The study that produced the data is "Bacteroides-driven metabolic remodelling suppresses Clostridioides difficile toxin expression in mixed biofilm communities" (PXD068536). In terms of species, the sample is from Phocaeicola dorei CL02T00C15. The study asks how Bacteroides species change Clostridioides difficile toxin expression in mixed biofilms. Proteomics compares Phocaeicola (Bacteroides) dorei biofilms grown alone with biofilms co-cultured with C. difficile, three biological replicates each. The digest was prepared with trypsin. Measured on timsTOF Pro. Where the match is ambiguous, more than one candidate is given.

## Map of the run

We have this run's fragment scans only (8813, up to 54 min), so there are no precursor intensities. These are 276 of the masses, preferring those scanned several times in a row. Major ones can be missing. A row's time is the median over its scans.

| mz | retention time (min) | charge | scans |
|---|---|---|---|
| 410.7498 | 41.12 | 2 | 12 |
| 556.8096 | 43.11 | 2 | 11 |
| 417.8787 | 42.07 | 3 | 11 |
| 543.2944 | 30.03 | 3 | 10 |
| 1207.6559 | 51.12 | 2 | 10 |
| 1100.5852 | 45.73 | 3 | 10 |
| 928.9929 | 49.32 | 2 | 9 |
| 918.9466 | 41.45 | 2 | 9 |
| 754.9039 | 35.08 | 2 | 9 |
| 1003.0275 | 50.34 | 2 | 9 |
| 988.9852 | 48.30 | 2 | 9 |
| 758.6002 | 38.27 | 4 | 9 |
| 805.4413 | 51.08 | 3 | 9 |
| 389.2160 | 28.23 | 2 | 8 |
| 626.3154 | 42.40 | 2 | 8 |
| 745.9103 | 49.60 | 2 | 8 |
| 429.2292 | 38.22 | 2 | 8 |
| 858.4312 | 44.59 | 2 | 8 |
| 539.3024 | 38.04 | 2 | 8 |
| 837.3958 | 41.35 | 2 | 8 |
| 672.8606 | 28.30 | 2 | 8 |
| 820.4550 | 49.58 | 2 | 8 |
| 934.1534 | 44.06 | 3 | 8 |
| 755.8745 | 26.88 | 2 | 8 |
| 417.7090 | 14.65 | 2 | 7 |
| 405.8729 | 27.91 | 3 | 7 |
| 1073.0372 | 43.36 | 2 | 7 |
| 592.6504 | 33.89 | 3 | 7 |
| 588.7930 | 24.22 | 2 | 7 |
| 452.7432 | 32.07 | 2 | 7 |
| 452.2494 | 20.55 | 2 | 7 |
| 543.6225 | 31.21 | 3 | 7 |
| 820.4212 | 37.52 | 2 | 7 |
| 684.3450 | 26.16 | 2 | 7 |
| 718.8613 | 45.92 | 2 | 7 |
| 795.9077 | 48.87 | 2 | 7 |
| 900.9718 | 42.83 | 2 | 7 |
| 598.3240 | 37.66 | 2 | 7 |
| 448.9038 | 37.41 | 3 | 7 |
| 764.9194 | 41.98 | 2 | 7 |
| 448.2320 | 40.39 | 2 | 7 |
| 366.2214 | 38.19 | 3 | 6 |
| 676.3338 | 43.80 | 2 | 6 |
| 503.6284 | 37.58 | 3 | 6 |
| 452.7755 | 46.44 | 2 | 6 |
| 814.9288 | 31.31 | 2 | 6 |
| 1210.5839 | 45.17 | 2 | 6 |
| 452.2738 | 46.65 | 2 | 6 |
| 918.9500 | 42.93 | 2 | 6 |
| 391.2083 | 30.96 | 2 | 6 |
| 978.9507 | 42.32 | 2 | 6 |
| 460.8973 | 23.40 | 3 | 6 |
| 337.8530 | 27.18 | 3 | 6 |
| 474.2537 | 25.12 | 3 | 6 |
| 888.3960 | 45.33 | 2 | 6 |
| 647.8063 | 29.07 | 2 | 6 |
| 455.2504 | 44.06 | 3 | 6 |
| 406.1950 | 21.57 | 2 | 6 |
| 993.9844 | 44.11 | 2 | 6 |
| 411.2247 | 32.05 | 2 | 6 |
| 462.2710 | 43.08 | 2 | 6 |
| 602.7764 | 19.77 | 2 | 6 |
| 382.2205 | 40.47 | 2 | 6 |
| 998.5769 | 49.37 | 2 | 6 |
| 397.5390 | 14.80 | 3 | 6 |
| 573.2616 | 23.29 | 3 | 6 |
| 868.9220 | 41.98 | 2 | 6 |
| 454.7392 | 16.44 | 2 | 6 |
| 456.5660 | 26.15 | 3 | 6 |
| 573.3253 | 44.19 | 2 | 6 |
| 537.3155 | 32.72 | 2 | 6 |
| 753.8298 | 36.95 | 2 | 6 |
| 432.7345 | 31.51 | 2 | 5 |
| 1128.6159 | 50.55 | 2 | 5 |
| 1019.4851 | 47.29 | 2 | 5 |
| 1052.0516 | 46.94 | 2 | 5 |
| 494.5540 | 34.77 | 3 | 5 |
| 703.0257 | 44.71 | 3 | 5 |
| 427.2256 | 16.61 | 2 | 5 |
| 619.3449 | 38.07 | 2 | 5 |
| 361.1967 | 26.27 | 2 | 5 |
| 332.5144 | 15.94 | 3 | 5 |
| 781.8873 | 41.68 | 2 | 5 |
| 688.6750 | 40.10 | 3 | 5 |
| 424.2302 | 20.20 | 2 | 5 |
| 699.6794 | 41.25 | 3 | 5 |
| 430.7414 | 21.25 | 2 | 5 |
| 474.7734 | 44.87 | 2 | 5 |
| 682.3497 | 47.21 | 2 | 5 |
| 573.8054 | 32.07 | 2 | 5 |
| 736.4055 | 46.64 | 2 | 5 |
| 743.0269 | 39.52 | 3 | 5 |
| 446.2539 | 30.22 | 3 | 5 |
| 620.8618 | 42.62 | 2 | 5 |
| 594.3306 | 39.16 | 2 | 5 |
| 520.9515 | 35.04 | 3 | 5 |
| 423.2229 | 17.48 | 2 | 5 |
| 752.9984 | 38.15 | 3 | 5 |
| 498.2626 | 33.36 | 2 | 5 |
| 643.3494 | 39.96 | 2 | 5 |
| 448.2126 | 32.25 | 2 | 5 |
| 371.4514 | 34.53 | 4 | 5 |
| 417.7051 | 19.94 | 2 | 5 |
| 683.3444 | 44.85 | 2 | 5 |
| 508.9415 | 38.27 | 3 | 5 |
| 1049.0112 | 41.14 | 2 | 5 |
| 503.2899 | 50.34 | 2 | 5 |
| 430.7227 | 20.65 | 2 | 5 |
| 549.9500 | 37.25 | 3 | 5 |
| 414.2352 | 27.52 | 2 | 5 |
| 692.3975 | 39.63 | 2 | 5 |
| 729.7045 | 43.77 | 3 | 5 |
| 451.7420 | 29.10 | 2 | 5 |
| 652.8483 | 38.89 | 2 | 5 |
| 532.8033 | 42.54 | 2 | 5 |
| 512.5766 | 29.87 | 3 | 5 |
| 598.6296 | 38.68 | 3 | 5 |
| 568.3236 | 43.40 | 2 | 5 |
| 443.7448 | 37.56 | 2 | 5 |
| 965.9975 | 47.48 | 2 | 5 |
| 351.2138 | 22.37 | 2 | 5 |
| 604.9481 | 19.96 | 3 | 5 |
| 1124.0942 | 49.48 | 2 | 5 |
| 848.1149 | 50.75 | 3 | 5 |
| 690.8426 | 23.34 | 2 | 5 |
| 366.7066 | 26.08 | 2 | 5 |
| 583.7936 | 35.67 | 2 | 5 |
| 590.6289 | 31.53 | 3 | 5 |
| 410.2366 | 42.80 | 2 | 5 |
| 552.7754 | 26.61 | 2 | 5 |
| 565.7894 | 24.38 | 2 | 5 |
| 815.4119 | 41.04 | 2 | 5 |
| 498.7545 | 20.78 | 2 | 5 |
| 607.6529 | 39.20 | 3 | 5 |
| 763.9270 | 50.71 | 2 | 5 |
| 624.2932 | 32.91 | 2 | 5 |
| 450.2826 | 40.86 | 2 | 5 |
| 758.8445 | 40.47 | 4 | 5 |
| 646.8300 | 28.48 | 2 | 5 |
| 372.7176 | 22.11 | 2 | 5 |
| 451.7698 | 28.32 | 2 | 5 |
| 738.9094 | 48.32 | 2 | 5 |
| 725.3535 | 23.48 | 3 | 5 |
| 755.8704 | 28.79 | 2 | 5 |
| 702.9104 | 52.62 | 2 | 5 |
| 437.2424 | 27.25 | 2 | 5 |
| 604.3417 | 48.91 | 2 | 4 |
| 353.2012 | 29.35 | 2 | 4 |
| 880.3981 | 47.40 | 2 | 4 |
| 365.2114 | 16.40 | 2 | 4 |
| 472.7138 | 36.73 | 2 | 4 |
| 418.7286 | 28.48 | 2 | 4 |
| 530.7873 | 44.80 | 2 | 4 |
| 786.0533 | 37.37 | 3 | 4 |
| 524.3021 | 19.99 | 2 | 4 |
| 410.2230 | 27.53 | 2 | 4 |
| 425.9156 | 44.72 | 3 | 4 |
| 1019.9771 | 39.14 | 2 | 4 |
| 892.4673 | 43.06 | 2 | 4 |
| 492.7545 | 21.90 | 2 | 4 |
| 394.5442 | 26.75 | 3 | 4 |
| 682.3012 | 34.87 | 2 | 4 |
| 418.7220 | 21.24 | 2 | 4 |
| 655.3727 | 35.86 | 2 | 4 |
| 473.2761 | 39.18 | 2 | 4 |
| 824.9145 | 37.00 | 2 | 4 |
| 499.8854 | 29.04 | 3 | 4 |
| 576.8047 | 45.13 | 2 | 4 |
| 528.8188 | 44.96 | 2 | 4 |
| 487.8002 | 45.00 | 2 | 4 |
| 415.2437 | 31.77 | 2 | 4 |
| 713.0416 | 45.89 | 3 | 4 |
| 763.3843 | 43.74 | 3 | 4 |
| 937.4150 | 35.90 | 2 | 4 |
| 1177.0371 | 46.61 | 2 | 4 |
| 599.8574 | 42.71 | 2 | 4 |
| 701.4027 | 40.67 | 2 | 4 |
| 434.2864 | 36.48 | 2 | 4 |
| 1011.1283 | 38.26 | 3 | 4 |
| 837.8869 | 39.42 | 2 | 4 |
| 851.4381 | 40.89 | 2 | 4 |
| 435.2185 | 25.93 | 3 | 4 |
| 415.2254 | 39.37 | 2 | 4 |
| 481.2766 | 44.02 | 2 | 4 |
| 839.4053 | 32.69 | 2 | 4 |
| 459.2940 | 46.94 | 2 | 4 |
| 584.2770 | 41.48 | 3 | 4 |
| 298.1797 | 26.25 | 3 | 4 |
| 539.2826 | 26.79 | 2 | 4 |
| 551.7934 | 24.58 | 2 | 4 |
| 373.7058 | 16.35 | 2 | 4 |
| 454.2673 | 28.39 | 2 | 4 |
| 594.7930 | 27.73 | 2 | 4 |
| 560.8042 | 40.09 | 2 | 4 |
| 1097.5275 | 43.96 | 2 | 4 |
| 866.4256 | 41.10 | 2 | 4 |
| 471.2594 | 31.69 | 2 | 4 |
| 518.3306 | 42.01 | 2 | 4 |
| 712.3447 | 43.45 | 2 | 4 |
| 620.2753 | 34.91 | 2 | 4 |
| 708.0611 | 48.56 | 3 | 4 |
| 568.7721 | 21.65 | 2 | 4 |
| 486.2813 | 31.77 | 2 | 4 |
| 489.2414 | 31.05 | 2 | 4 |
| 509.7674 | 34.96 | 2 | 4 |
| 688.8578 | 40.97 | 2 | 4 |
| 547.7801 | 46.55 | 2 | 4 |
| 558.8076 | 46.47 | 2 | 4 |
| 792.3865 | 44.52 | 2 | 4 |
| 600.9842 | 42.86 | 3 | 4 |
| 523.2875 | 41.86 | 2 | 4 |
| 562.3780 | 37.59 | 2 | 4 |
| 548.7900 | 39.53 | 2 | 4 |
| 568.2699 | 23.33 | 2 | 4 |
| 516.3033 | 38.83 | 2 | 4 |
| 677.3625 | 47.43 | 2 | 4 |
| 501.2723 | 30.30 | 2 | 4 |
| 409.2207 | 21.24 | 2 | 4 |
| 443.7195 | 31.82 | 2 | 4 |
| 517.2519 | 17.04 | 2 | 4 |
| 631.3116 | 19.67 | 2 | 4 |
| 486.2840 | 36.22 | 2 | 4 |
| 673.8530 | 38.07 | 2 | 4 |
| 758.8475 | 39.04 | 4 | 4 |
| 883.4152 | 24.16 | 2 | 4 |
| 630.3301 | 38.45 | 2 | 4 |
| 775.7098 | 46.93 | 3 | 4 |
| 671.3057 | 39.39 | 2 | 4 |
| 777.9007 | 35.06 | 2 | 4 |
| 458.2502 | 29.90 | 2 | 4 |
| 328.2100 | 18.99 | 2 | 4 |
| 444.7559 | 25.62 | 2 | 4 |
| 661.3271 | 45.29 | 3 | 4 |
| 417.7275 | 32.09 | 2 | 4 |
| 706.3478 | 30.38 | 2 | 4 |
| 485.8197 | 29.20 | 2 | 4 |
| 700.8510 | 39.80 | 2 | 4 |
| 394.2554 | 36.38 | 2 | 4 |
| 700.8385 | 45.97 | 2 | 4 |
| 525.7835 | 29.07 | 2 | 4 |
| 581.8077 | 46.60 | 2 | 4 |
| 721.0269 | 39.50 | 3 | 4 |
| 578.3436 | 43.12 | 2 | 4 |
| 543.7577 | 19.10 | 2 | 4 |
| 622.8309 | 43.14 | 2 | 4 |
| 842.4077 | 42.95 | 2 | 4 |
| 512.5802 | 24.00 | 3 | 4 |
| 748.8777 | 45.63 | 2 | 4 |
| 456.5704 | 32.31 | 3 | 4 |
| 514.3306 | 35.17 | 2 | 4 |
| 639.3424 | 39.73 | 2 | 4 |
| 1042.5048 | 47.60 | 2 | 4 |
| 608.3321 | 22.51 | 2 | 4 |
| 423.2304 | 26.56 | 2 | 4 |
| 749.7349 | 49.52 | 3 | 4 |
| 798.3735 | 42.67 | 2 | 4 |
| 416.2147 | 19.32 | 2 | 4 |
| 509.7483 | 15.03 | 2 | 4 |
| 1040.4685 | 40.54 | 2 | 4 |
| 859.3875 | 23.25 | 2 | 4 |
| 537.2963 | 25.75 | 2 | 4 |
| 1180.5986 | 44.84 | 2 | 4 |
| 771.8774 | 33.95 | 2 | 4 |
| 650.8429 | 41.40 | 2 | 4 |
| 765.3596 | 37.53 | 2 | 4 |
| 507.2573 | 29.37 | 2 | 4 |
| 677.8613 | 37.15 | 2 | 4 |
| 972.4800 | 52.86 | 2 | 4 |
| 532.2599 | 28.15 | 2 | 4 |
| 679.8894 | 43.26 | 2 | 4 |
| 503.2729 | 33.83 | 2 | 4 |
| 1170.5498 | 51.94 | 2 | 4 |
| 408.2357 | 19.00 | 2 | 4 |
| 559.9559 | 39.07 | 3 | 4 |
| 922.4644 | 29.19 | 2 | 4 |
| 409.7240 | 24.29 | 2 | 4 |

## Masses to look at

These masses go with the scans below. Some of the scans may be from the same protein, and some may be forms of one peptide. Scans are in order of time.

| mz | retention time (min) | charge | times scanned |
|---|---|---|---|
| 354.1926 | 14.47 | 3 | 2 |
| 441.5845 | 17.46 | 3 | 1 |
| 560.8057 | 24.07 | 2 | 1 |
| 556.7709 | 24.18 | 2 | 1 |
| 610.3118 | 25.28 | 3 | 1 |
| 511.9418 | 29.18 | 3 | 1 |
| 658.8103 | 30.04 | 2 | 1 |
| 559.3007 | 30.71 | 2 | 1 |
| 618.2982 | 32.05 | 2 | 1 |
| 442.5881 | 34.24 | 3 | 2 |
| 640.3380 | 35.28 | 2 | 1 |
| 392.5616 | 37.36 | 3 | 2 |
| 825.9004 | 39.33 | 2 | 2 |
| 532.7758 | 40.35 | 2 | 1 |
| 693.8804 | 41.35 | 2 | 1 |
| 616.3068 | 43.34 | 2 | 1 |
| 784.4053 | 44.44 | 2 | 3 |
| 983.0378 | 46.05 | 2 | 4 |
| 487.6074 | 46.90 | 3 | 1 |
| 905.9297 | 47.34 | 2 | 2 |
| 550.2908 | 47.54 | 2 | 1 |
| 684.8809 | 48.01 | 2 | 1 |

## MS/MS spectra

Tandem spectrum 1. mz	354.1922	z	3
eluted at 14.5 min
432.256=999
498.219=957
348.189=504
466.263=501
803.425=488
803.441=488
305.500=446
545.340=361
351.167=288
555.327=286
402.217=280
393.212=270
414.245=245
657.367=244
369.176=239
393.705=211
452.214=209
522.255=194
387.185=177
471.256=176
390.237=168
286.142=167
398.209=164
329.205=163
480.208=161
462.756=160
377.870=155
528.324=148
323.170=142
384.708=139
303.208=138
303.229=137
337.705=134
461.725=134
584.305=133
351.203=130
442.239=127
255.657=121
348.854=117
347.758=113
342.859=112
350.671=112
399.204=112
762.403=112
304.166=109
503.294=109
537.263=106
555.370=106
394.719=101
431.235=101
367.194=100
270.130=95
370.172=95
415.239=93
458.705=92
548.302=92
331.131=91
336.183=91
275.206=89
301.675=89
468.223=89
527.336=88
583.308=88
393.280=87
Top hit: KEEELEKR [medium, 65%]; EKEELEKR [very low, 25%]
Two adjacent residues could be the other way round.
Protein: Uncharacterized protein (QNN11_11630, A0AA95HVK4), if the peptide is right
Peak identities, taking the likeliest candidate:
  348.189 precursor-18^3+
  369.176 b(3)-18
  387.185 b(3)
  393.212 y(6)-18^2+
  393.705 y(6)-17^2+
  402.217 y(6)^2+
  414.245 y(3)-18
  432.256 y(3)
  498.219 b(4)-18
  545.340 y(4)
  803.425 y(6)

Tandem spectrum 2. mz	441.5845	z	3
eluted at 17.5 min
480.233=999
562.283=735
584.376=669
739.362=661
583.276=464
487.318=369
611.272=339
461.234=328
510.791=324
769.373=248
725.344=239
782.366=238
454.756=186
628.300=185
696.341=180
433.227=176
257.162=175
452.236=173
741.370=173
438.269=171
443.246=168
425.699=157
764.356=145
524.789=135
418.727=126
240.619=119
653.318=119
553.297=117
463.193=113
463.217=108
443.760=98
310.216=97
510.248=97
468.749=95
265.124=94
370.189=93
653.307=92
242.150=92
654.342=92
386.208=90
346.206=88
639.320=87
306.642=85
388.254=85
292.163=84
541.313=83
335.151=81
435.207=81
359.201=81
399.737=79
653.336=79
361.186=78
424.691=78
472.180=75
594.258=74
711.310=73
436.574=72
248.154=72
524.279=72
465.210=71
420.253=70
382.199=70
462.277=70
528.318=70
Top hit: RHGEMKPVIQK [high, 99%]
Protein: Pyrophosphate--fructose 6-phosphate 1-phosphotransferase (pfp, A0AB35C4Z3)
Peak identities:
  240.619 b(4)^2+
  257.162 y(2)-18
  361.186 b(6)-18^2+
  370.189 b(6)^2+
  388.254 y(3)
  438.269 int. PVIQ
  452.236 a(4)
  480.233 b(4)
  487.318 y(4)
  524.789 b(9)^2+
  583.276 a(5)
  584.376 y(5)
  611.272 b(5)
  739.362 b(6)

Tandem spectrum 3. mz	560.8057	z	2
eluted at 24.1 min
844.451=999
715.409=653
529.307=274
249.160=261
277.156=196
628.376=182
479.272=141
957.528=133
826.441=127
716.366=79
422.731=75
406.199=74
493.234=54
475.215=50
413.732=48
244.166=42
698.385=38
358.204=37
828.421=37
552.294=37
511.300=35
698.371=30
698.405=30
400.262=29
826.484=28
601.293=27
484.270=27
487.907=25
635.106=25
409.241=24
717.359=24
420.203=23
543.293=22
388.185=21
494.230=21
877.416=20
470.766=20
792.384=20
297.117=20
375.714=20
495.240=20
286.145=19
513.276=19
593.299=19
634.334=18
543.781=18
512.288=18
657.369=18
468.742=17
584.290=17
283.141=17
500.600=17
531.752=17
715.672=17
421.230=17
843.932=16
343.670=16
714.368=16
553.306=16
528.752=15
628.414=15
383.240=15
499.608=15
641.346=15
Top hit: YLESVERPK [high, 99%]
Protein: Transcription elongation factor GreA (greA, A0A5C6KY79)
Peak identities:
  244.166 y(2)
  249.160 a(2)
  277.156 b(2)
  358.204 y(6)^2+
  383.240 y(3)-17
  388.185 b(3)-18
  400.262 y(3)
  406.199 b(3)
  413.732 y(7)-18^2+
  422.731 y(7)^2+
  470.766 y(8)-17^2+
  475.215 b(4)-18
  479.272 y(8)^2+
  493.234 b(4)
  511.300 y(4)-18
  512.288 y(4)-17
  529.307 y(4)
  552.294 precursor-17^2+
  628.376 y(5)
  698.385 y(6)-17
  715.409 y(6)
  826.441 y(7)-18
  844.451 y(7)
  957.528 y(8)

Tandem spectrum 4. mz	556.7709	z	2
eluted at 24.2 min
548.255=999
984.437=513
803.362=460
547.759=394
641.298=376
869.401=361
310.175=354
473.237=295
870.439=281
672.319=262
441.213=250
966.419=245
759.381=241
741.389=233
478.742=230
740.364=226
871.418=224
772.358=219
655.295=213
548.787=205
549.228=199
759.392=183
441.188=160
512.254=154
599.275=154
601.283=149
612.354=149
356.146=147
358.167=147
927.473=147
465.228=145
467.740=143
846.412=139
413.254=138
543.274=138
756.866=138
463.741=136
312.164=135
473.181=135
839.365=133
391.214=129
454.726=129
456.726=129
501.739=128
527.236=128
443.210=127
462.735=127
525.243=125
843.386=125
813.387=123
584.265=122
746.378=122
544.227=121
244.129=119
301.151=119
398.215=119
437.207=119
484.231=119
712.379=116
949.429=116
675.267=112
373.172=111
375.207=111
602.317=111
Top hit: KDEVEAMYK [high, 99%]
Protein: Biotin/lipoyl-binding protein (FSA04_10200, A0A5C6L4T8)
Peak identities:
  244.129 b(2)
  301.151 b(5)^2+
  310.175 y(2)
  356.146 b(3)-17
  373.172 b(3)
  441.213 y(3)
  512.254 y(4)
  547.759 precursor-18^2+
  548.255 precursor-17^2+
  584.265 b(5)-17
  601.283 b(5)
  641.298 y(5)
  655.295 b(6)-17
  672.319 b(6)
  740.364 y(6)
  803.362 b(7)
  869.401 y(7)
  966.419 b(8)
  984.437 y(8)

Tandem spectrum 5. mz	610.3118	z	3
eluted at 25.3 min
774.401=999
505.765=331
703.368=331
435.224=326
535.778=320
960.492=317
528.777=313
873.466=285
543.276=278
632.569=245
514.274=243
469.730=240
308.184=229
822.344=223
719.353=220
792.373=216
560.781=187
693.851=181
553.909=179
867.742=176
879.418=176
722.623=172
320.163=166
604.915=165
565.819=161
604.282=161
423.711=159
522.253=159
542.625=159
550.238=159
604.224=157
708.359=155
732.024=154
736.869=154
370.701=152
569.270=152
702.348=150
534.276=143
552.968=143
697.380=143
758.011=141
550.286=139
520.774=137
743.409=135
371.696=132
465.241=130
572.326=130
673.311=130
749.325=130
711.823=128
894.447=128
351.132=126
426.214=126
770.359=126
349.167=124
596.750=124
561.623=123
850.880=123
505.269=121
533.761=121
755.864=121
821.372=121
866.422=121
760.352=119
Top hit: VKEGEPTQSVADQEAIK [fairly high, 90%]
Protein: Pyrophosphate--fructose 6-phosphate 1-phosphotransferase (pfp, A0AB35C4Z3)
Peak identities:
  426.214 b(8)-18^2+
  435.224 b(8)^2+
  469.730 b(9)-18^2+
  535.778 y(10)-18^2+
  543.276 b(5)
  703.368 y(6)
  708.359 y(13)^2+
  736.869 y(14)^2+
  774.401 y(7)
  792.373 y(15)-18^2+
  873.466 y(8)
  960.492 y(9)

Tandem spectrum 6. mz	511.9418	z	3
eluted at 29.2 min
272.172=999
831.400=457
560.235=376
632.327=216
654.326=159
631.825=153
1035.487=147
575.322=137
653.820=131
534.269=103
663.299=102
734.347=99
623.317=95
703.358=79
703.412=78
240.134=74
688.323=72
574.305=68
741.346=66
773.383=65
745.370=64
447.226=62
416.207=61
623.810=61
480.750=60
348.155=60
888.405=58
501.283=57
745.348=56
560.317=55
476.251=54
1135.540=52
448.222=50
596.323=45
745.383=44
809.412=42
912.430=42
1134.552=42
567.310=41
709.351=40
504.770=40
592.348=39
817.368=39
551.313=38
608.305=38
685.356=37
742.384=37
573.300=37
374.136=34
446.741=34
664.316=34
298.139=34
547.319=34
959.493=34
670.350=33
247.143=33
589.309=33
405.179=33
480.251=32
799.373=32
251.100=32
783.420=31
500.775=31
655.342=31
Top hit: KVFAEKPAEFDPR [high, 99%]
Protein: Class II fructose-1,6-bisphosphate aldolase (CE91St7_19430, A0A076IW67)
Peak identities:
  247.143 int. VF
  272.172 y(2)
  298.139 int. PAE
  348.155 int. FAE
  416.207 y(7)^2+
  447.226 int. VFAE
  476.251 int. FAEK
  480.251 y(8)^2+
  500.775 b(9)^2+
  534.269 y(4)
  560.235 int. PAEFD
  574.305 b(10)^2+
  575.322 b(5)
  623.317 b(11)-17^2+
  631.825 b(11)^2+
  632.327 b(11)^2+ isotope
  653.820 y(11)^2+
  654.326 y(11)^2+ isotope
  703.358 y(12)^2+
  703.412 b(6)
  734.347 y(6)
  831.400 y(7)
  959.493 y(8)

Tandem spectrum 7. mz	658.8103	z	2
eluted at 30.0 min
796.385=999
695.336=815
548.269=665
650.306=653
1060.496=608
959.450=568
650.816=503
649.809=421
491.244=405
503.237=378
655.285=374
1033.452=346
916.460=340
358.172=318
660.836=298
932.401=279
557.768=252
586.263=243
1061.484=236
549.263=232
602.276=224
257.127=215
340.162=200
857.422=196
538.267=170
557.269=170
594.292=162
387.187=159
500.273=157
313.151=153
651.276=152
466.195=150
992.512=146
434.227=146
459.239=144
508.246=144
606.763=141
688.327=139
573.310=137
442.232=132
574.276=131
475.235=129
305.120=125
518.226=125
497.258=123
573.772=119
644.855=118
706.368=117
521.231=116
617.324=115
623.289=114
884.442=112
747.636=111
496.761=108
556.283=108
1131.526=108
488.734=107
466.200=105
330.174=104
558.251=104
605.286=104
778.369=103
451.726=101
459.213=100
Top hit: GGAATYTFGGTEGK [high, 99%]
Protein: Fimbrillin family protein (DWW04_03820, A0A412ZJ21)
Peak identities:
  257.127 b(4)
  340.162 b(5)-18
  358.172 b(5)
  434.227 y(4)
  491.244 y(5)
  521.231 b(6)
  548.269 y(6)
  557.269 y(11)-18^2+
  649.809 precursor-18^2+
  650.306 precursor-17^2+
  695.336 y(7)
  778.369 y(8)-18
  796.385 y(8)
  959.450 y(9)
  1060.496 y(10)
  1131.526 y(11)

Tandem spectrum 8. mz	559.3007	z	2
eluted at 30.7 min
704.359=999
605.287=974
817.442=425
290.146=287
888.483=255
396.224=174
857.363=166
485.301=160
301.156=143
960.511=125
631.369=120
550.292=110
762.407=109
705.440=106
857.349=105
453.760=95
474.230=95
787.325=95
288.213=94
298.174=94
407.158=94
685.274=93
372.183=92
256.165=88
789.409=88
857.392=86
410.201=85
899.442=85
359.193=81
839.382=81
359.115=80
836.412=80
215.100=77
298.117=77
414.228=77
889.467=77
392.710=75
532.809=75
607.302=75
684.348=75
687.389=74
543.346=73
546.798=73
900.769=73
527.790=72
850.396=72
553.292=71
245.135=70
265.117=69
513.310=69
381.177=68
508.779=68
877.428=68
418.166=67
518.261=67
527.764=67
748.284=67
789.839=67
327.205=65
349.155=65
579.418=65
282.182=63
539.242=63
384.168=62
Top hit: GTAALVTVDDR [high, 99%]
Protein: RagB/SusD family nutrient uptake outer membrane protein (QNN11_05460, A0AA95KX24)
Peak identities:
  256.165 int. AAL
  290.146 y(2)
  301.156 b(4)
  396.224 b(5)-18
  414.228 b(5)
  513.310 b(6)
  550.292 precursor-18^2+
  605.287 y(5)
  704.359 y(6)
  817.442 y(7)
  888.483 y(8)

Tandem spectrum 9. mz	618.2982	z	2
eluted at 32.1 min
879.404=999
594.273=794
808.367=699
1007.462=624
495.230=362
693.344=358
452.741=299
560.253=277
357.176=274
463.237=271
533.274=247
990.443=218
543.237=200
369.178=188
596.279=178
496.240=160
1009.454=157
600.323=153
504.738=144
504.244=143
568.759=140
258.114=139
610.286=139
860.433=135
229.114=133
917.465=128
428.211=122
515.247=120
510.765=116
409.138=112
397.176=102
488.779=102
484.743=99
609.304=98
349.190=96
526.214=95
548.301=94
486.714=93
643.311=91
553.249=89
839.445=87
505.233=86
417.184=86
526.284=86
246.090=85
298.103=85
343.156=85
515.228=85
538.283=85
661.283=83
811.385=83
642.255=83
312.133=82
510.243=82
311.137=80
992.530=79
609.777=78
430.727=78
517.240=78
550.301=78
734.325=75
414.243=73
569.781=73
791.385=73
Top hit: VEQADVMNMAK [fairly high, 90%]
Protein: Trigger factor (tig, A0A5C6KD54)
Peak identities:
  229.114 b(2)
  246.090 int. MN
  349.190 y(3)
  357.176 b(3)
  428.211 b(4)
  463.237 y(4)
  495.230 y(9)-18^2+
  504.244 y(9)^2+
  515.247 a(5)
  526.214 b(5)-17
  543.237 b(5)
  560.253 y(10)-17^2+
  568.759 y(10)^2+
  594.273 y(5)
  609.777 precursor-17^2+
  693.344 y(6)
  808.367 y(7)
  879.404 y(8)
  990.443 y(9)-17
  1007.462 y(9)

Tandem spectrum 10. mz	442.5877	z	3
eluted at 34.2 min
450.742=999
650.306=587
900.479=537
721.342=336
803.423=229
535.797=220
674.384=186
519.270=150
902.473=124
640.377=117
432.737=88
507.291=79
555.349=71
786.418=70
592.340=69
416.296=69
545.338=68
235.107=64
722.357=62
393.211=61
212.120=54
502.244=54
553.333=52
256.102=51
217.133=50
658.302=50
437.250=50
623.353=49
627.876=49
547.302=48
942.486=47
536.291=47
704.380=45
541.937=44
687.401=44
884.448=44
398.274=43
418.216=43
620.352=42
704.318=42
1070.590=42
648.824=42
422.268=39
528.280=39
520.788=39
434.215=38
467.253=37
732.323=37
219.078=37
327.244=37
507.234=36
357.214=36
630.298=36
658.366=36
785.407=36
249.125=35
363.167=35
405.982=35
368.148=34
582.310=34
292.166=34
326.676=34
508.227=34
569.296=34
Top hit: AAIGIPEEELRK [high, 99%]
Protein: Class II fructose-1,6-bisphosphate aldolase (CE91St7_19430, A0A076IW67)
Peak identities:
  393.211 y(6)-18^2+
  416.296 y(3)
  450.742 y(7)^2+
  507.291 y(8)^2+
  528.280 int. EELR
  535.797 y(9)^2+
  545.338 y(4)
  592.340 y(10)^2+
  674.384 y(5)
  785.407 y(6)-18
  803.423 y(6)
  900.479 y(7)
  1070.590 y(9)

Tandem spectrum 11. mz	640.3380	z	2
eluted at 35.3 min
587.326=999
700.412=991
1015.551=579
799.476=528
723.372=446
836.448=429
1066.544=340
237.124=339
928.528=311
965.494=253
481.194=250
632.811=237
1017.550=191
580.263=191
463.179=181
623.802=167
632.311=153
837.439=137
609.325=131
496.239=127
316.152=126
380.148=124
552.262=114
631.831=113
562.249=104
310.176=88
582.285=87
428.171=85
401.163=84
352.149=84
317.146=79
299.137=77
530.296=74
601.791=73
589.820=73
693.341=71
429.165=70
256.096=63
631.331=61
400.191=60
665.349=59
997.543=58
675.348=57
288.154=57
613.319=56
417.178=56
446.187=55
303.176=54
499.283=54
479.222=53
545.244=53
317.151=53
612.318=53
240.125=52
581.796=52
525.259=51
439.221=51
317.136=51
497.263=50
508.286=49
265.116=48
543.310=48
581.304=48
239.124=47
Top hit: TYSEVIGNIQR [high, 99%]
Protein: Pyrophosphate--fructose 6-phosphate 1-phosphotransferase (pfp, A0AB35C4Z3)
Peak identities:
  237.124 a(2)
  265.116 b(2)
  303.176 y(2)
  316.152 int. SEV
  352.149 b(3)
  380.148 int. YSE
  463.179 b(4)-18
  481.194 b(4)
  499.283 y(9)-18^2+
  508.286 y(9)^2+
  530.296 y(4)
  552.262 a(5)
  562.249 b(5)-18
  580.263 b(5)
  581.304 y(10)-17^2+
  587.326 y(5)
  589.820 y(10)^2+
  631.331 precursor-18^2+
  631.831 precursor-17^2+
  665.349 a(6)
  675.348 b(6)-18
  693.341 b(6)
  700.412 y(6)
  799.476 y(7)
  928.528 y(8)
  997.543 y(9)-18
  1015.551 y(9)

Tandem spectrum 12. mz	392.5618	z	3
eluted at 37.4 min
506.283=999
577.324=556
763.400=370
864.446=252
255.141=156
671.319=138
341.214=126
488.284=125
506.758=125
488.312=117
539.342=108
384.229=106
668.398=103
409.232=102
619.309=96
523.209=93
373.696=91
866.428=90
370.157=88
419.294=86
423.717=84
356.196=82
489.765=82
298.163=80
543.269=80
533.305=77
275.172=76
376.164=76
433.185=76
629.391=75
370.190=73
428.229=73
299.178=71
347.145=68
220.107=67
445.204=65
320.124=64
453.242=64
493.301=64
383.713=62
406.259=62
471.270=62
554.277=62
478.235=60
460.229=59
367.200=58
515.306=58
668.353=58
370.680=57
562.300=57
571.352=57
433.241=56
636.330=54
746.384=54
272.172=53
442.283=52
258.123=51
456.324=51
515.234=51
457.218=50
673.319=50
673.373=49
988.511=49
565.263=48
Top hit: VVLTWAPHPR [high, 99%]
Protein: N-succinylornithine carbamoyltransferase (argF', A0A412ZH87)
Peak identities:
  258.123 int. WA
  272.172 y(2)
  409.232 y(3)
  506.283 y(4)
  577.324 y(5)
  763.400 y(6)
  864.446 y(7)

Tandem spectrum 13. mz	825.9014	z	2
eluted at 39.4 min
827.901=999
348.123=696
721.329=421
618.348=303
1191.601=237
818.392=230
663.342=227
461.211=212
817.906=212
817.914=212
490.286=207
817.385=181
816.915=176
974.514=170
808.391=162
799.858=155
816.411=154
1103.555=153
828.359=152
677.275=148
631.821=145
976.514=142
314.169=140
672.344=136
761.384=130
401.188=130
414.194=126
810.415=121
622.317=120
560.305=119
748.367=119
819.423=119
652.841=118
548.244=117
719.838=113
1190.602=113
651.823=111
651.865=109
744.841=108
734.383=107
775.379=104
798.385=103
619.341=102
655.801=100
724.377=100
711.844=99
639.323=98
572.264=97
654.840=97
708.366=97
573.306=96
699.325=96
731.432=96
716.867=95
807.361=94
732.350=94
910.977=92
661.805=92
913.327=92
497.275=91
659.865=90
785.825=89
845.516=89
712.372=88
Top hit: SMEISEENLQTIEK [high, 99%]
Protein: Uncharacterized protein (FSA04_13030, A0A5C6KQ32)
Peak identities:
  348.123 b(3)
  461.211 b(4)
  490.286 y(4)
  548.244 b(5)
  618.348 y(5)
  677.275 b(6)
  716.867 y(12)^2+
  731.432 y(6)
  817.385 precursor-17^2+
  974.514 y(8)
  1103.555 y(9)
  1190.602 y(10)

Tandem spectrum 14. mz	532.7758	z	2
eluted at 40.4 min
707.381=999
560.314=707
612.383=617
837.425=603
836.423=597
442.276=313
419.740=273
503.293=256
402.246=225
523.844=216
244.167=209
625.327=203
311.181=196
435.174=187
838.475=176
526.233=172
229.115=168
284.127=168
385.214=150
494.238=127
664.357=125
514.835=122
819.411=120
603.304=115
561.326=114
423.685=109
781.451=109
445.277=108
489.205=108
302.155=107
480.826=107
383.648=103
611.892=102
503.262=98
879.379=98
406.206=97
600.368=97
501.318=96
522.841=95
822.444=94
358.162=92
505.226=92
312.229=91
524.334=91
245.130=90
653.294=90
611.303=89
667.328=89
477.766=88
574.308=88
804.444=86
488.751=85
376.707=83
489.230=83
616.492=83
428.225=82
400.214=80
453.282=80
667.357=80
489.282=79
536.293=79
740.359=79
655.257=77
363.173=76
Top hit: DLEFGTGGLR [high, 98%]
Protein: Phospho-sugar mutase (FSA04_18895, A0A5C6KV42)
Peak identities:
  229.115 b(2)
  358.162 b(3)
  385.214 y(4)-17
  402.246 y(4)
  503.293 y(5)
  505.226 b(4)
  560.314 y(6)
  707.381 y(7)
  836.423 y(8)
  837.425 y(8) isotope

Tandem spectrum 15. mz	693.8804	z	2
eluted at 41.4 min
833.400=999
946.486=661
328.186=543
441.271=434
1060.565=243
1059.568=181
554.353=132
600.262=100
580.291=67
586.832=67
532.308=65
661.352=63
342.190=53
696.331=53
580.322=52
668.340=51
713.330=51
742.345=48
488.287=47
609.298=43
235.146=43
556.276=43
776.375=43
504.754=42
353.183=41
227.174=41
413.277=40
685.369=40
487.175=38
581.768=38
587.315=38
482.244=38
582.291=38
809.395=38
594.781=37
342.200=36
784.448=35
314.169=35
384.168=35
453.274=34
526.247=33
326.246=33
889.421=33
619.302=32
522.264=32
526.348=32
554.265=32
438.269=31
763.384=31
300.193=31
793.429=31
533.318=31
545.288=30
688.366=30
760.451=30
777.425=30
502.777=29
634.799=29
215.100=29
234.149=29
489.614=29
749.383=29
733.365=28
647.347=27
Top hit: IIN[+0.9840]VLGSDNKLAE [low, 55%]
Protein: Class II fructose-1,6-bisphosphate aldolase (CE91St7_19430, A0A076IW67), if the peptide is right
Peak identities:
  215.100 int. N[+0.9840]V
  227.174 b(2)
  314.169 y(3)-18
  328.186 int. IN[+0.9840]V
  342.200 b(3)
  413.277 a(4)
  441.271 b(4)
  554.353 b(5)
  685.369 precursor-17^2+
  776.375 y(7)
  833.400 y(8)
  946.486 y(9)

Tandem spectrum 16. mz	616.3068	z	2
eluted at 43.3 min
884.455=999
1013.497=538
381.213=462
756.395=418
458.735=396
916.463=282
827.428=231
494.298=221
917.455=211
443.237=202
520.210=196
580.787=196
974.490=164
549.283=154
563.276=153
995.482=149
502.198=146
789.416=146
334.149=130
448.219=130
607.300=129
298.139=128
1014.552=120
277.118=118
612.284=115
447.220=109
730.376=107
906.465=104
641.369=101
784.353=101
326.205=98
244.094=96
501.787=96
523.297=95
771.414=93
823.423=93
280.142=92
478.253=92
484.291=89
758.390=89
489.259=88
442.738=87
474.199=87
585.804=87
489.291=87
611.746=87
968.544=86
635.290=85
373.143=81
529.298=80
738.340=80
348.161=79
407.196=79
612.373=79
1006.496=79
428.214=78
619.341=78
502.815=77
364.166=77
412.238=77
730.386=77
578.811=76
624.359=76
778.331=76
Top hit: AFEGADFIYAK [high, 99%]
Protein: N-succinylornithine carbamoyltransferase (argF', A0A412ZH87)
Peak identities:
  244.094 int. GAD
  348.161 b(3)
  381.213 y(3)
  494.298 y(4)
  580.787 y(10)^2+
  607.300 precursor-18^2+
  641.369 y(5)
  756.395 y(6)
  827.428 y(7)
  884.455 y(8)
  995.482 y(9)-18
  1013.497 y(9)

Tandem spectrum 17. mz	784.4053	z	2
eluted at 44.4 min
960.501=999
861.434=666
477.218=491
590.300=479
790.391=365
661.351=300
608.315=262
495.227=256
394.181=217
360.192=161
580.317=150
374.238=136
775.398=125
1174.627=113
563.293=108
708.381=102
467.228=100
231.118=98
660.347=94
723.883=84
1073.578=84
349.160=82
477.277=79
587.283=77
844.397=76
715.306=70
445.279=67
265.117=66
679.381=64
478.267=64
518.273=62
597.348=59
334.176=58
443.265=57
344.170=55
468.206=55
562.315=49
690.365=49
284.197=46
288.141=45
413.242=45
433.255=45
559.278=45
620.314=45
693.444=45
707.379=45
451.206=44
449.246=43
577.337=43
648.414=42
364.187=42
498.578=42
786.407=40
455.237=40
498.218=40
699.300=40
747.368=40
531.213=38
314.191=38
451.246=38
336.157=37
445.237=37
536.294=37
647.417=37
Top hit: MVYTIVAESEANLK [high, 99%]
Protein: Transcription elongation factor GreA (greA, A0A5C6KY79)
Peak identities:
  231.118 b(2)
  265.117 int. YT
  284.197 int. IVA
  364.187 int. VYT
  374.238 y(3)
  394.181 b(3)
  413.242 int. IVAE
  445.279 y(4)
  477.218 b(4)-18
  495.227 b(4)
  580.317 a(5)
  590.300 b(5)-18
  608.315 b(5)
  660.347 y(12)-18^2+
  661.351 y(6)
  679.381 a(6)
  707.379 b(6)
  775.398 precursor-18^2+
  790.391 y(7)
  844.397 y(8)-17
  861.434 y(8)
  960.501 y(9)
  1073.578 y(10)
  1174.627 y(11)

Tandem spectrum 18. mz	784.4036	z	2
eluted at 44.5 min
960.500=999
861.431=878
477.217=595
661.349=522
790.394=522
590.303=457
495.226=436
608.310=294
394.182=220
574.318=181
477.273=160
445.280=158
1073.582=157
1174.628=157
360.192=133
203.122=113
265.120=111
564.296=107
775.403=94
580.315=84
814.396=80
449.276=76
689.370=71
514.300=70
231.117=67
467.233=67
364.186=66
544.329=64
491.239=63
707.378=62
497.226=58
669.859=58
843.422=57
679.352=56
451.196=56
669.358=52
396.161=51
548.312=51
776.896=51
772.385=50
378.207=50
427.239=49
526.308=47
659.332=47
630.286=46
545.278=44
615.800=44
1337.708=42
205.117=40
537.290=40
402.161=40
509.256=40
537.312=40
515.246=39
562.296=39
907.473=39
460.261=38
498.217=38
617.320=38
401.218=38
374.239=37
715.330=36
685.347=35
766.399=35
The same precursor as scan 17 and at about the same time. Shared peaks include scan 17's y(3), y(4), y(6), y(7), y(8), y(9), y(10) and y(11).
Top hit: MVYTIVAESEANLK [high, 99%]
Protein: Transcription elongation factor GreA (greA, A0A5C6KY79)
Peak identities:
  203.122 a(2)
  231.117 b(2)
  265.120 int. YT
  364.186 int. VYT
  374.239 y(3)
  394.182 b(3)
  402.161 int. SEAN
  445.280 y(4)
  467.233 a(4)
  477.217 b(4)-18
  477.273 int. VYTI
  495.226 b(4)
  537.290 y(10)^2+
  574.318 y(5)
  580.315 a(5)
  590.303 b(5)-18
  608.310 b(5)
  661.349 y(6)
  669.358 y(12)^2+
  669.859 y(12)^2+ isotope
  689.370 b(6)-18
  707.378 b(6)
  772.385 y(7)-18
  775.403 precursor-18^2+
  790.394 y(7)
  843.422 y(8)-18
  861.431 y(8)
  907.473 b(8)
  960.500 y(9)
  1073.582 y(10)
  1174.628 y(11)
  1337.708 y(12)

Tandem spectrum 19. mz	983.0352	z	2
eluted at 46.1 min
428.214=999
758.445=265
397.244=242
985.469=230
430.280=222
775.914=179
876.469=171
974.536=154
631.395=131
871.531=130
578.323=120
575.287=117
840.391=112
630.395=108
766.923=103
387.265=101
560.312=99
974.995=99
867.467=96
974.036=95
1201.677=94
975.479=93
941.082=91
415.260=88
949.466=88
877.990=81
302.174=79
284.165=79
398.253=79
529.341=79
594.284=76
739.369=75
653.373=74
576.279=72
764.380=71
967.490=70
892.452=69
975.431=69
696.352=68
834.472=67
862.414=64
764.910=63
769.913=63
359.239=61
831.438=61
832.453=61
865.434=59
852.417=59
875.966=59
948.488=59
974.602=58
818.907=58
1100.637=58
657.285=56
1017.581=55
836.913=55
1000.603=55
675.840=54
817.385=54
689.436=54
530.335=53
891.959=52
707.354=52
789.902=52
Top hit: ITSIYEGTTQLQTVAAIR [high, 99%]
Protein: Acyl-CoA dehydrogenase (E1J06_17690, A0AAX2R929)
Peak identities:
  284.165 b(3)-18
  302.174 b(3)
  359.239 y(3)
  397.244 b(4)-18
  415.260 b(4)
  430.280 y(4)
  529.341 y(5)
  560.312 b(5)-18
  578.323 b(5)
  630.395 y(6)
  707.354 b(6)
  758.445 y(7)
  764.380 b(7)
  775.914 y(14)^2+
  832.453 y(15)^2+
  865.434 b(8)
  867.467 y(16)-17^2+
  871.531 y(8)
  875.966 y(16)^2+
  974.036 precursor-18^2+
  974.536 precursor-17^2+
  1100.637 y(10)
  1201.677 y(11)

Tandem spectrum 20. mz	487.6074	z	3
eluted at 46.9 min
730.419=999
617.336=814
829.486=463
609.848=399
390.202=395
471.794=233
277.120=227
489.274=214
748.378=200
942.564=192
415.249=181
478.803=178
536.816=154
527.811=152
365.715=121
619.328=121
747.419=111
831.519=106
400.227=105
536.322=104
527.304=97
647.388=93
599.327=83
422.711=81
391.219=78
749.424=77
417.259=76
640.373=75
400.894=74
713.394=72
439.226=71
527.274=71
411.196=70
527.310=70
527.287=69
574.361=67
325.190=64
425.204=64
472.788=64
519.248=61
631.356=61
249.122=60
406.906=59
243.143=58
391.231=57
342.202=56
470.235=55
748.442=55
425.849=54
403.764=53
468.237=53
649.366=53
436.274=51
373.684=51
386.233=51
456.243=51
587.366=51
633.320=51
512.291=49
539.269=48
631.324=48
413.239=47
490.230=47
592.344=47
Top hit: not identified

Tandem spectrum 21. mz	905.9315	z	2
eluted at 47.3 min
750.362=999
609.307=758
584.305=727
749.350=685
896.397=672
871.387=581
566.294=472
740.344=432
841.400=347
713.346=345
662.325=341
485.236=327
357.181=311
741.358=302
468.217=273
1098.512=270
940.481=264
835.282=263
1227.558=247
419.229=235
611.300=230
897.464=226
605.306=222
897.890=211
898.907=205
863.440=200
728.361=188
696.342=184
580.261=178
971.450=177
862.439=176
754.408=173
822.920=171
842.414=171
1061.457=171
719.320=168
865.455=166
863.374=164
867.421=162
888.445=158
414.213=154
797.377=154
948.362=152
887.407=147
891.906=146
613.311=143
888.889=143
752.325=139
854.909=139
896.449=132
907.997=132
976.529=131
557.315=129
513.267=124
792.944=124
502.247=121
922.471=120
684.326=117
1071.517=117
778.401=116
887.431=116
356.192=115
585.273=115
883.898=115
Top hit: EGGIQVEGAVMMPAYMK [high, 99%]
Protein: Trigger factor (tig, A0A5C6KD54)
Peak identities:
  356.192 int. GGIQ
  357.181 b(4)
  485.236 b(5)
  566.294 b(6)-18
  584.305 b(6)
  609.307 y(5)
  713.346 b(7)
  740.344 y(6)
  841.400 b(9)
  871.387 y(7)
  922.471 b(10)-18
  940.481 b(10)
  1071.517 b(11)
  1098.512 y(10)
  1227.558 y(11)

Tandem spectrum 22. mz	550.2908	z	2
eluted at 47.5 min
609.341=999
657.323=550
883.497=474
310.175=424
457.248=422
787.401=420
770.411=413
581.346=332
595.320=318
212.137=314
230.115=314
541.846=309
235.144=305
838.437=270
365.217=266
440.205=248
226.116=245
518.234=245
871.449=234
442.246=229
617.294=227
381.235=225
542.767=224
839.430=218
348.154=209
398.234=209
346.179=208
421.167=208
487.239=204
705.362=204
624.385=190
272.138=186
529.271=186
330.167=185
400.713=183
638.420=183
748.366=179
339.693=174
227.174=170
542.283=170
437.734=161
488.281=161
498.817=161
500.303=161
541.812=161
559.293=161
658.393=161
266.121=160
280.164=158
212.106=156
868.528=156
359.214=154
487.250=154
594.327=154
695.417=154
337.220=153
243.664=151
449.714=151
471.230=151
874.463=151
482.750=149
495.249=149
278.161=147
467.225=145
Top hit: TDLIEAFYK [high, 98%]
Protein: Phospho-sugar mutase (FSA04_18895, A0A5C6KV42)
Peak identities:
  310.175 y(2)
  330.167 b(3)
  442.246 y(7)^2+
  457.248 y(3)
  657.323 y(5)
  770.411 y(6)
  883.497 y(7)

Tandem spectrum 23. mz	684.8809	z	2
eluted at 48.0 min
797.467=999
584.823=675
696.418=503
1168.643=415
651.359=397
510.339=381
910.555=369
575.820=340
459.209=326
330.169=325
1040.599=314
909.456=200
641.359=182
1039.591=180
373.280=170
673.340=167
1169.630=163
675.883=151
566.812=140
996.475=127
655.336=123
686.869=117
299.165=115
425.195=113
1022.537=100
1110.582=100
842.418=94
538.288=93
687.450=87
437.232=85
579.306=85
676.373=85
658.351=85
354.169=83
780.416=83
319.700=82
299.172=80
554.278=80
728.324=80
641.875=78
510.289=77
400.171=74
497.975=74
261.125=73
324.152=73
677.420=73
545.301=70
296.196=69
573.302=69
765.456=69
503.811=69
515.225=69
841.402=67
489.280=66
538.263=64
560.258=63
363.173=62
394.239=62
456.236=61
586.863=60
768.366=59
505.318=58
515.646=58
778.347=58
Top hit: SIEELTWHLIK [high, 99%]
Protein: Trigger factor (tig, A0A5C6KD54)
Peak identities:
  330.169 b(3)
  373.280 y(3)
  425.195 int. TWH
  437.232 int. WHL
  459.209 b(4)
  510.339 y(4)
  554.278 b(5)-18
  575.820 y(9)-18^2+
  584.823 y(9)^2+
  641.359 y(10)^2+
  655.336 b(6)-18
  673.340 b(6)
  675.883 precursor-18^2+
  676.373 precursor-17^2+
  696.418 y(5)
  797.467 y(6)
  841.402 b(7)-18
  910.555 y(7)
  996.475 b(8)
  1039.591 y(8)
  1168.643 y(9)

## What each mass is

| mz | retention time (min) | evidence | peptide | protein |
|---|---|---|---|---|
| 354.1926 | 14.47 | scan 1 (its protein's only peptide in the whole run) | KEEELEKR (uncertain) | Uncharacterized protein (A0AA95HVK4), if the peptide is right (rests on one peptide) |
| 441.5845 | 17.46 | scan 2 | RHGEMKPVIQK | pfp |
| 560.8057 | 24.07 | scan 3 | YLESVERPK | greA |
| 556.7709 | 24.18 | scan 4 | KDEVEAMYK | Biotin/lipoyl-binding protein (A0A5C6L4T8) |
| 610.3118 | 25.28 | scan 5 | VKEGEPTQSVADQEAIK | pfp |
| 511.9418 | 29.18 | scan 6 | KVFAEKPAEFDPR | Class II fructose-1,6-bisphosphate aldolase (A0A076IW67) |
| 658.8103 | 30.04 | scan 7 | GGAATYTFGGTEGK | Fimbrillin family protein (A0A412ZJ21) |
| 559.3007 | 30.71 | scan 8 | GTAALVTVDDR | RagB/SusD family nutrient uptake outer membrane protein (A0AA95KX24) |
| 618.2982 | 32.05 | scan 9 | VEQADVMNMAK | tig |
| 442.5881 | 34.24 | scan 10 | AAIGIPEEELRK | Class II fructose-1,6-bisphosphate aldolase (A0A076IW67) |
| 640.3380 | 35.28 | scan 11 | TYSEVIGNIQR | pfp |
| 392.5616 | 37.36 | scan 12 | VVLTWAPHPR | argF' |
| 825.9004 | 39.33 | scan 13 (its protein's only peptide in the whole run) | SMEISEENLQTIEK | Uncharacterized protein (A0A5C6KQ32) (rests on one peptide) |
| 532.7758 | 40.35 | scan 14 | DLEFGTGGLR | Phospho-sugar mutase (A0A5C6KV42) |
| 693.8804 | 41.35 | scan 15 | IIN[+0.9840]VLGSDNKLAE (uncertain) | Class II fructose-1,6-bisphosphate aldolase (A0A076IW67), if the peptide is right |
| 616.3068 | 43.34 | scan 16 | AFEGADFIYAK | argF' |
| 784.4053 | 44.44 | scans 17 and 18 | MVYTIVAESEANLK | greA |
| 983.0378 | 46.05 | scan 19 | ITSIYEGTTQLQTVAAIR | Acyl-CoA dehydrogenase (A0AAX2R929) |
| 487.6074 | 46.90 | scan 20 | unassigned | - |
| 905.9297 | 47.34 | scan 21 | EGGIQVEGAVMMPAYMK | tig |
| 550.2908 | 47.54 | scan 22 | TDLIEAFYK | Phospho-sugar mutase (A0A5C6KV42) |
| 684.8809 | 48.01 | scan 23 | SIEELTWHLIK | tig |

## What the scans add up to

- Scans 2, 5 and 11: 3 peptides of Pyrophosphate--fructose 6-phosphate 1-phosphotransferase (pfp, A0AB35C4Z3). These scans cover residues 27-43, 221-231 and 483-493 of its 547 residues.
- Scans 3, 17 and 18: 2 peptides of Transcription elongation factor GreA (greA, A0A5C6KY79). These scans cover residues 18-26 and 100-113 of its 154 residues.
- Scans 6 and 10: 2 peptides of Class II fructose-1,6-bisphosphate aldolase (CE91St7_19430, A0A076IW67). These scans cover residues 256-267 and 292-304 of its 334 residues. Scan 15 may belong here too.
- Scans 9, 21 and 23: 3 peptides of Trigger factor (tig, A0A5C6KD54). These scans cover residues 183-199, 349-359 and 370-380 of its 451 residues.
- Scans 12 and 16: 2 peptides of N-succinylornithine carbamoyltransferase (argF', A0A412ZH87). These scans cover residues 169-178 and 226-236 of its 321 residues.
- Scans 14 and 22: 2 peptides of Phospho-sugar mutase (FSA04_18895, A0A5C6KV42). These scans cover residues 40-58 of its 581 residues.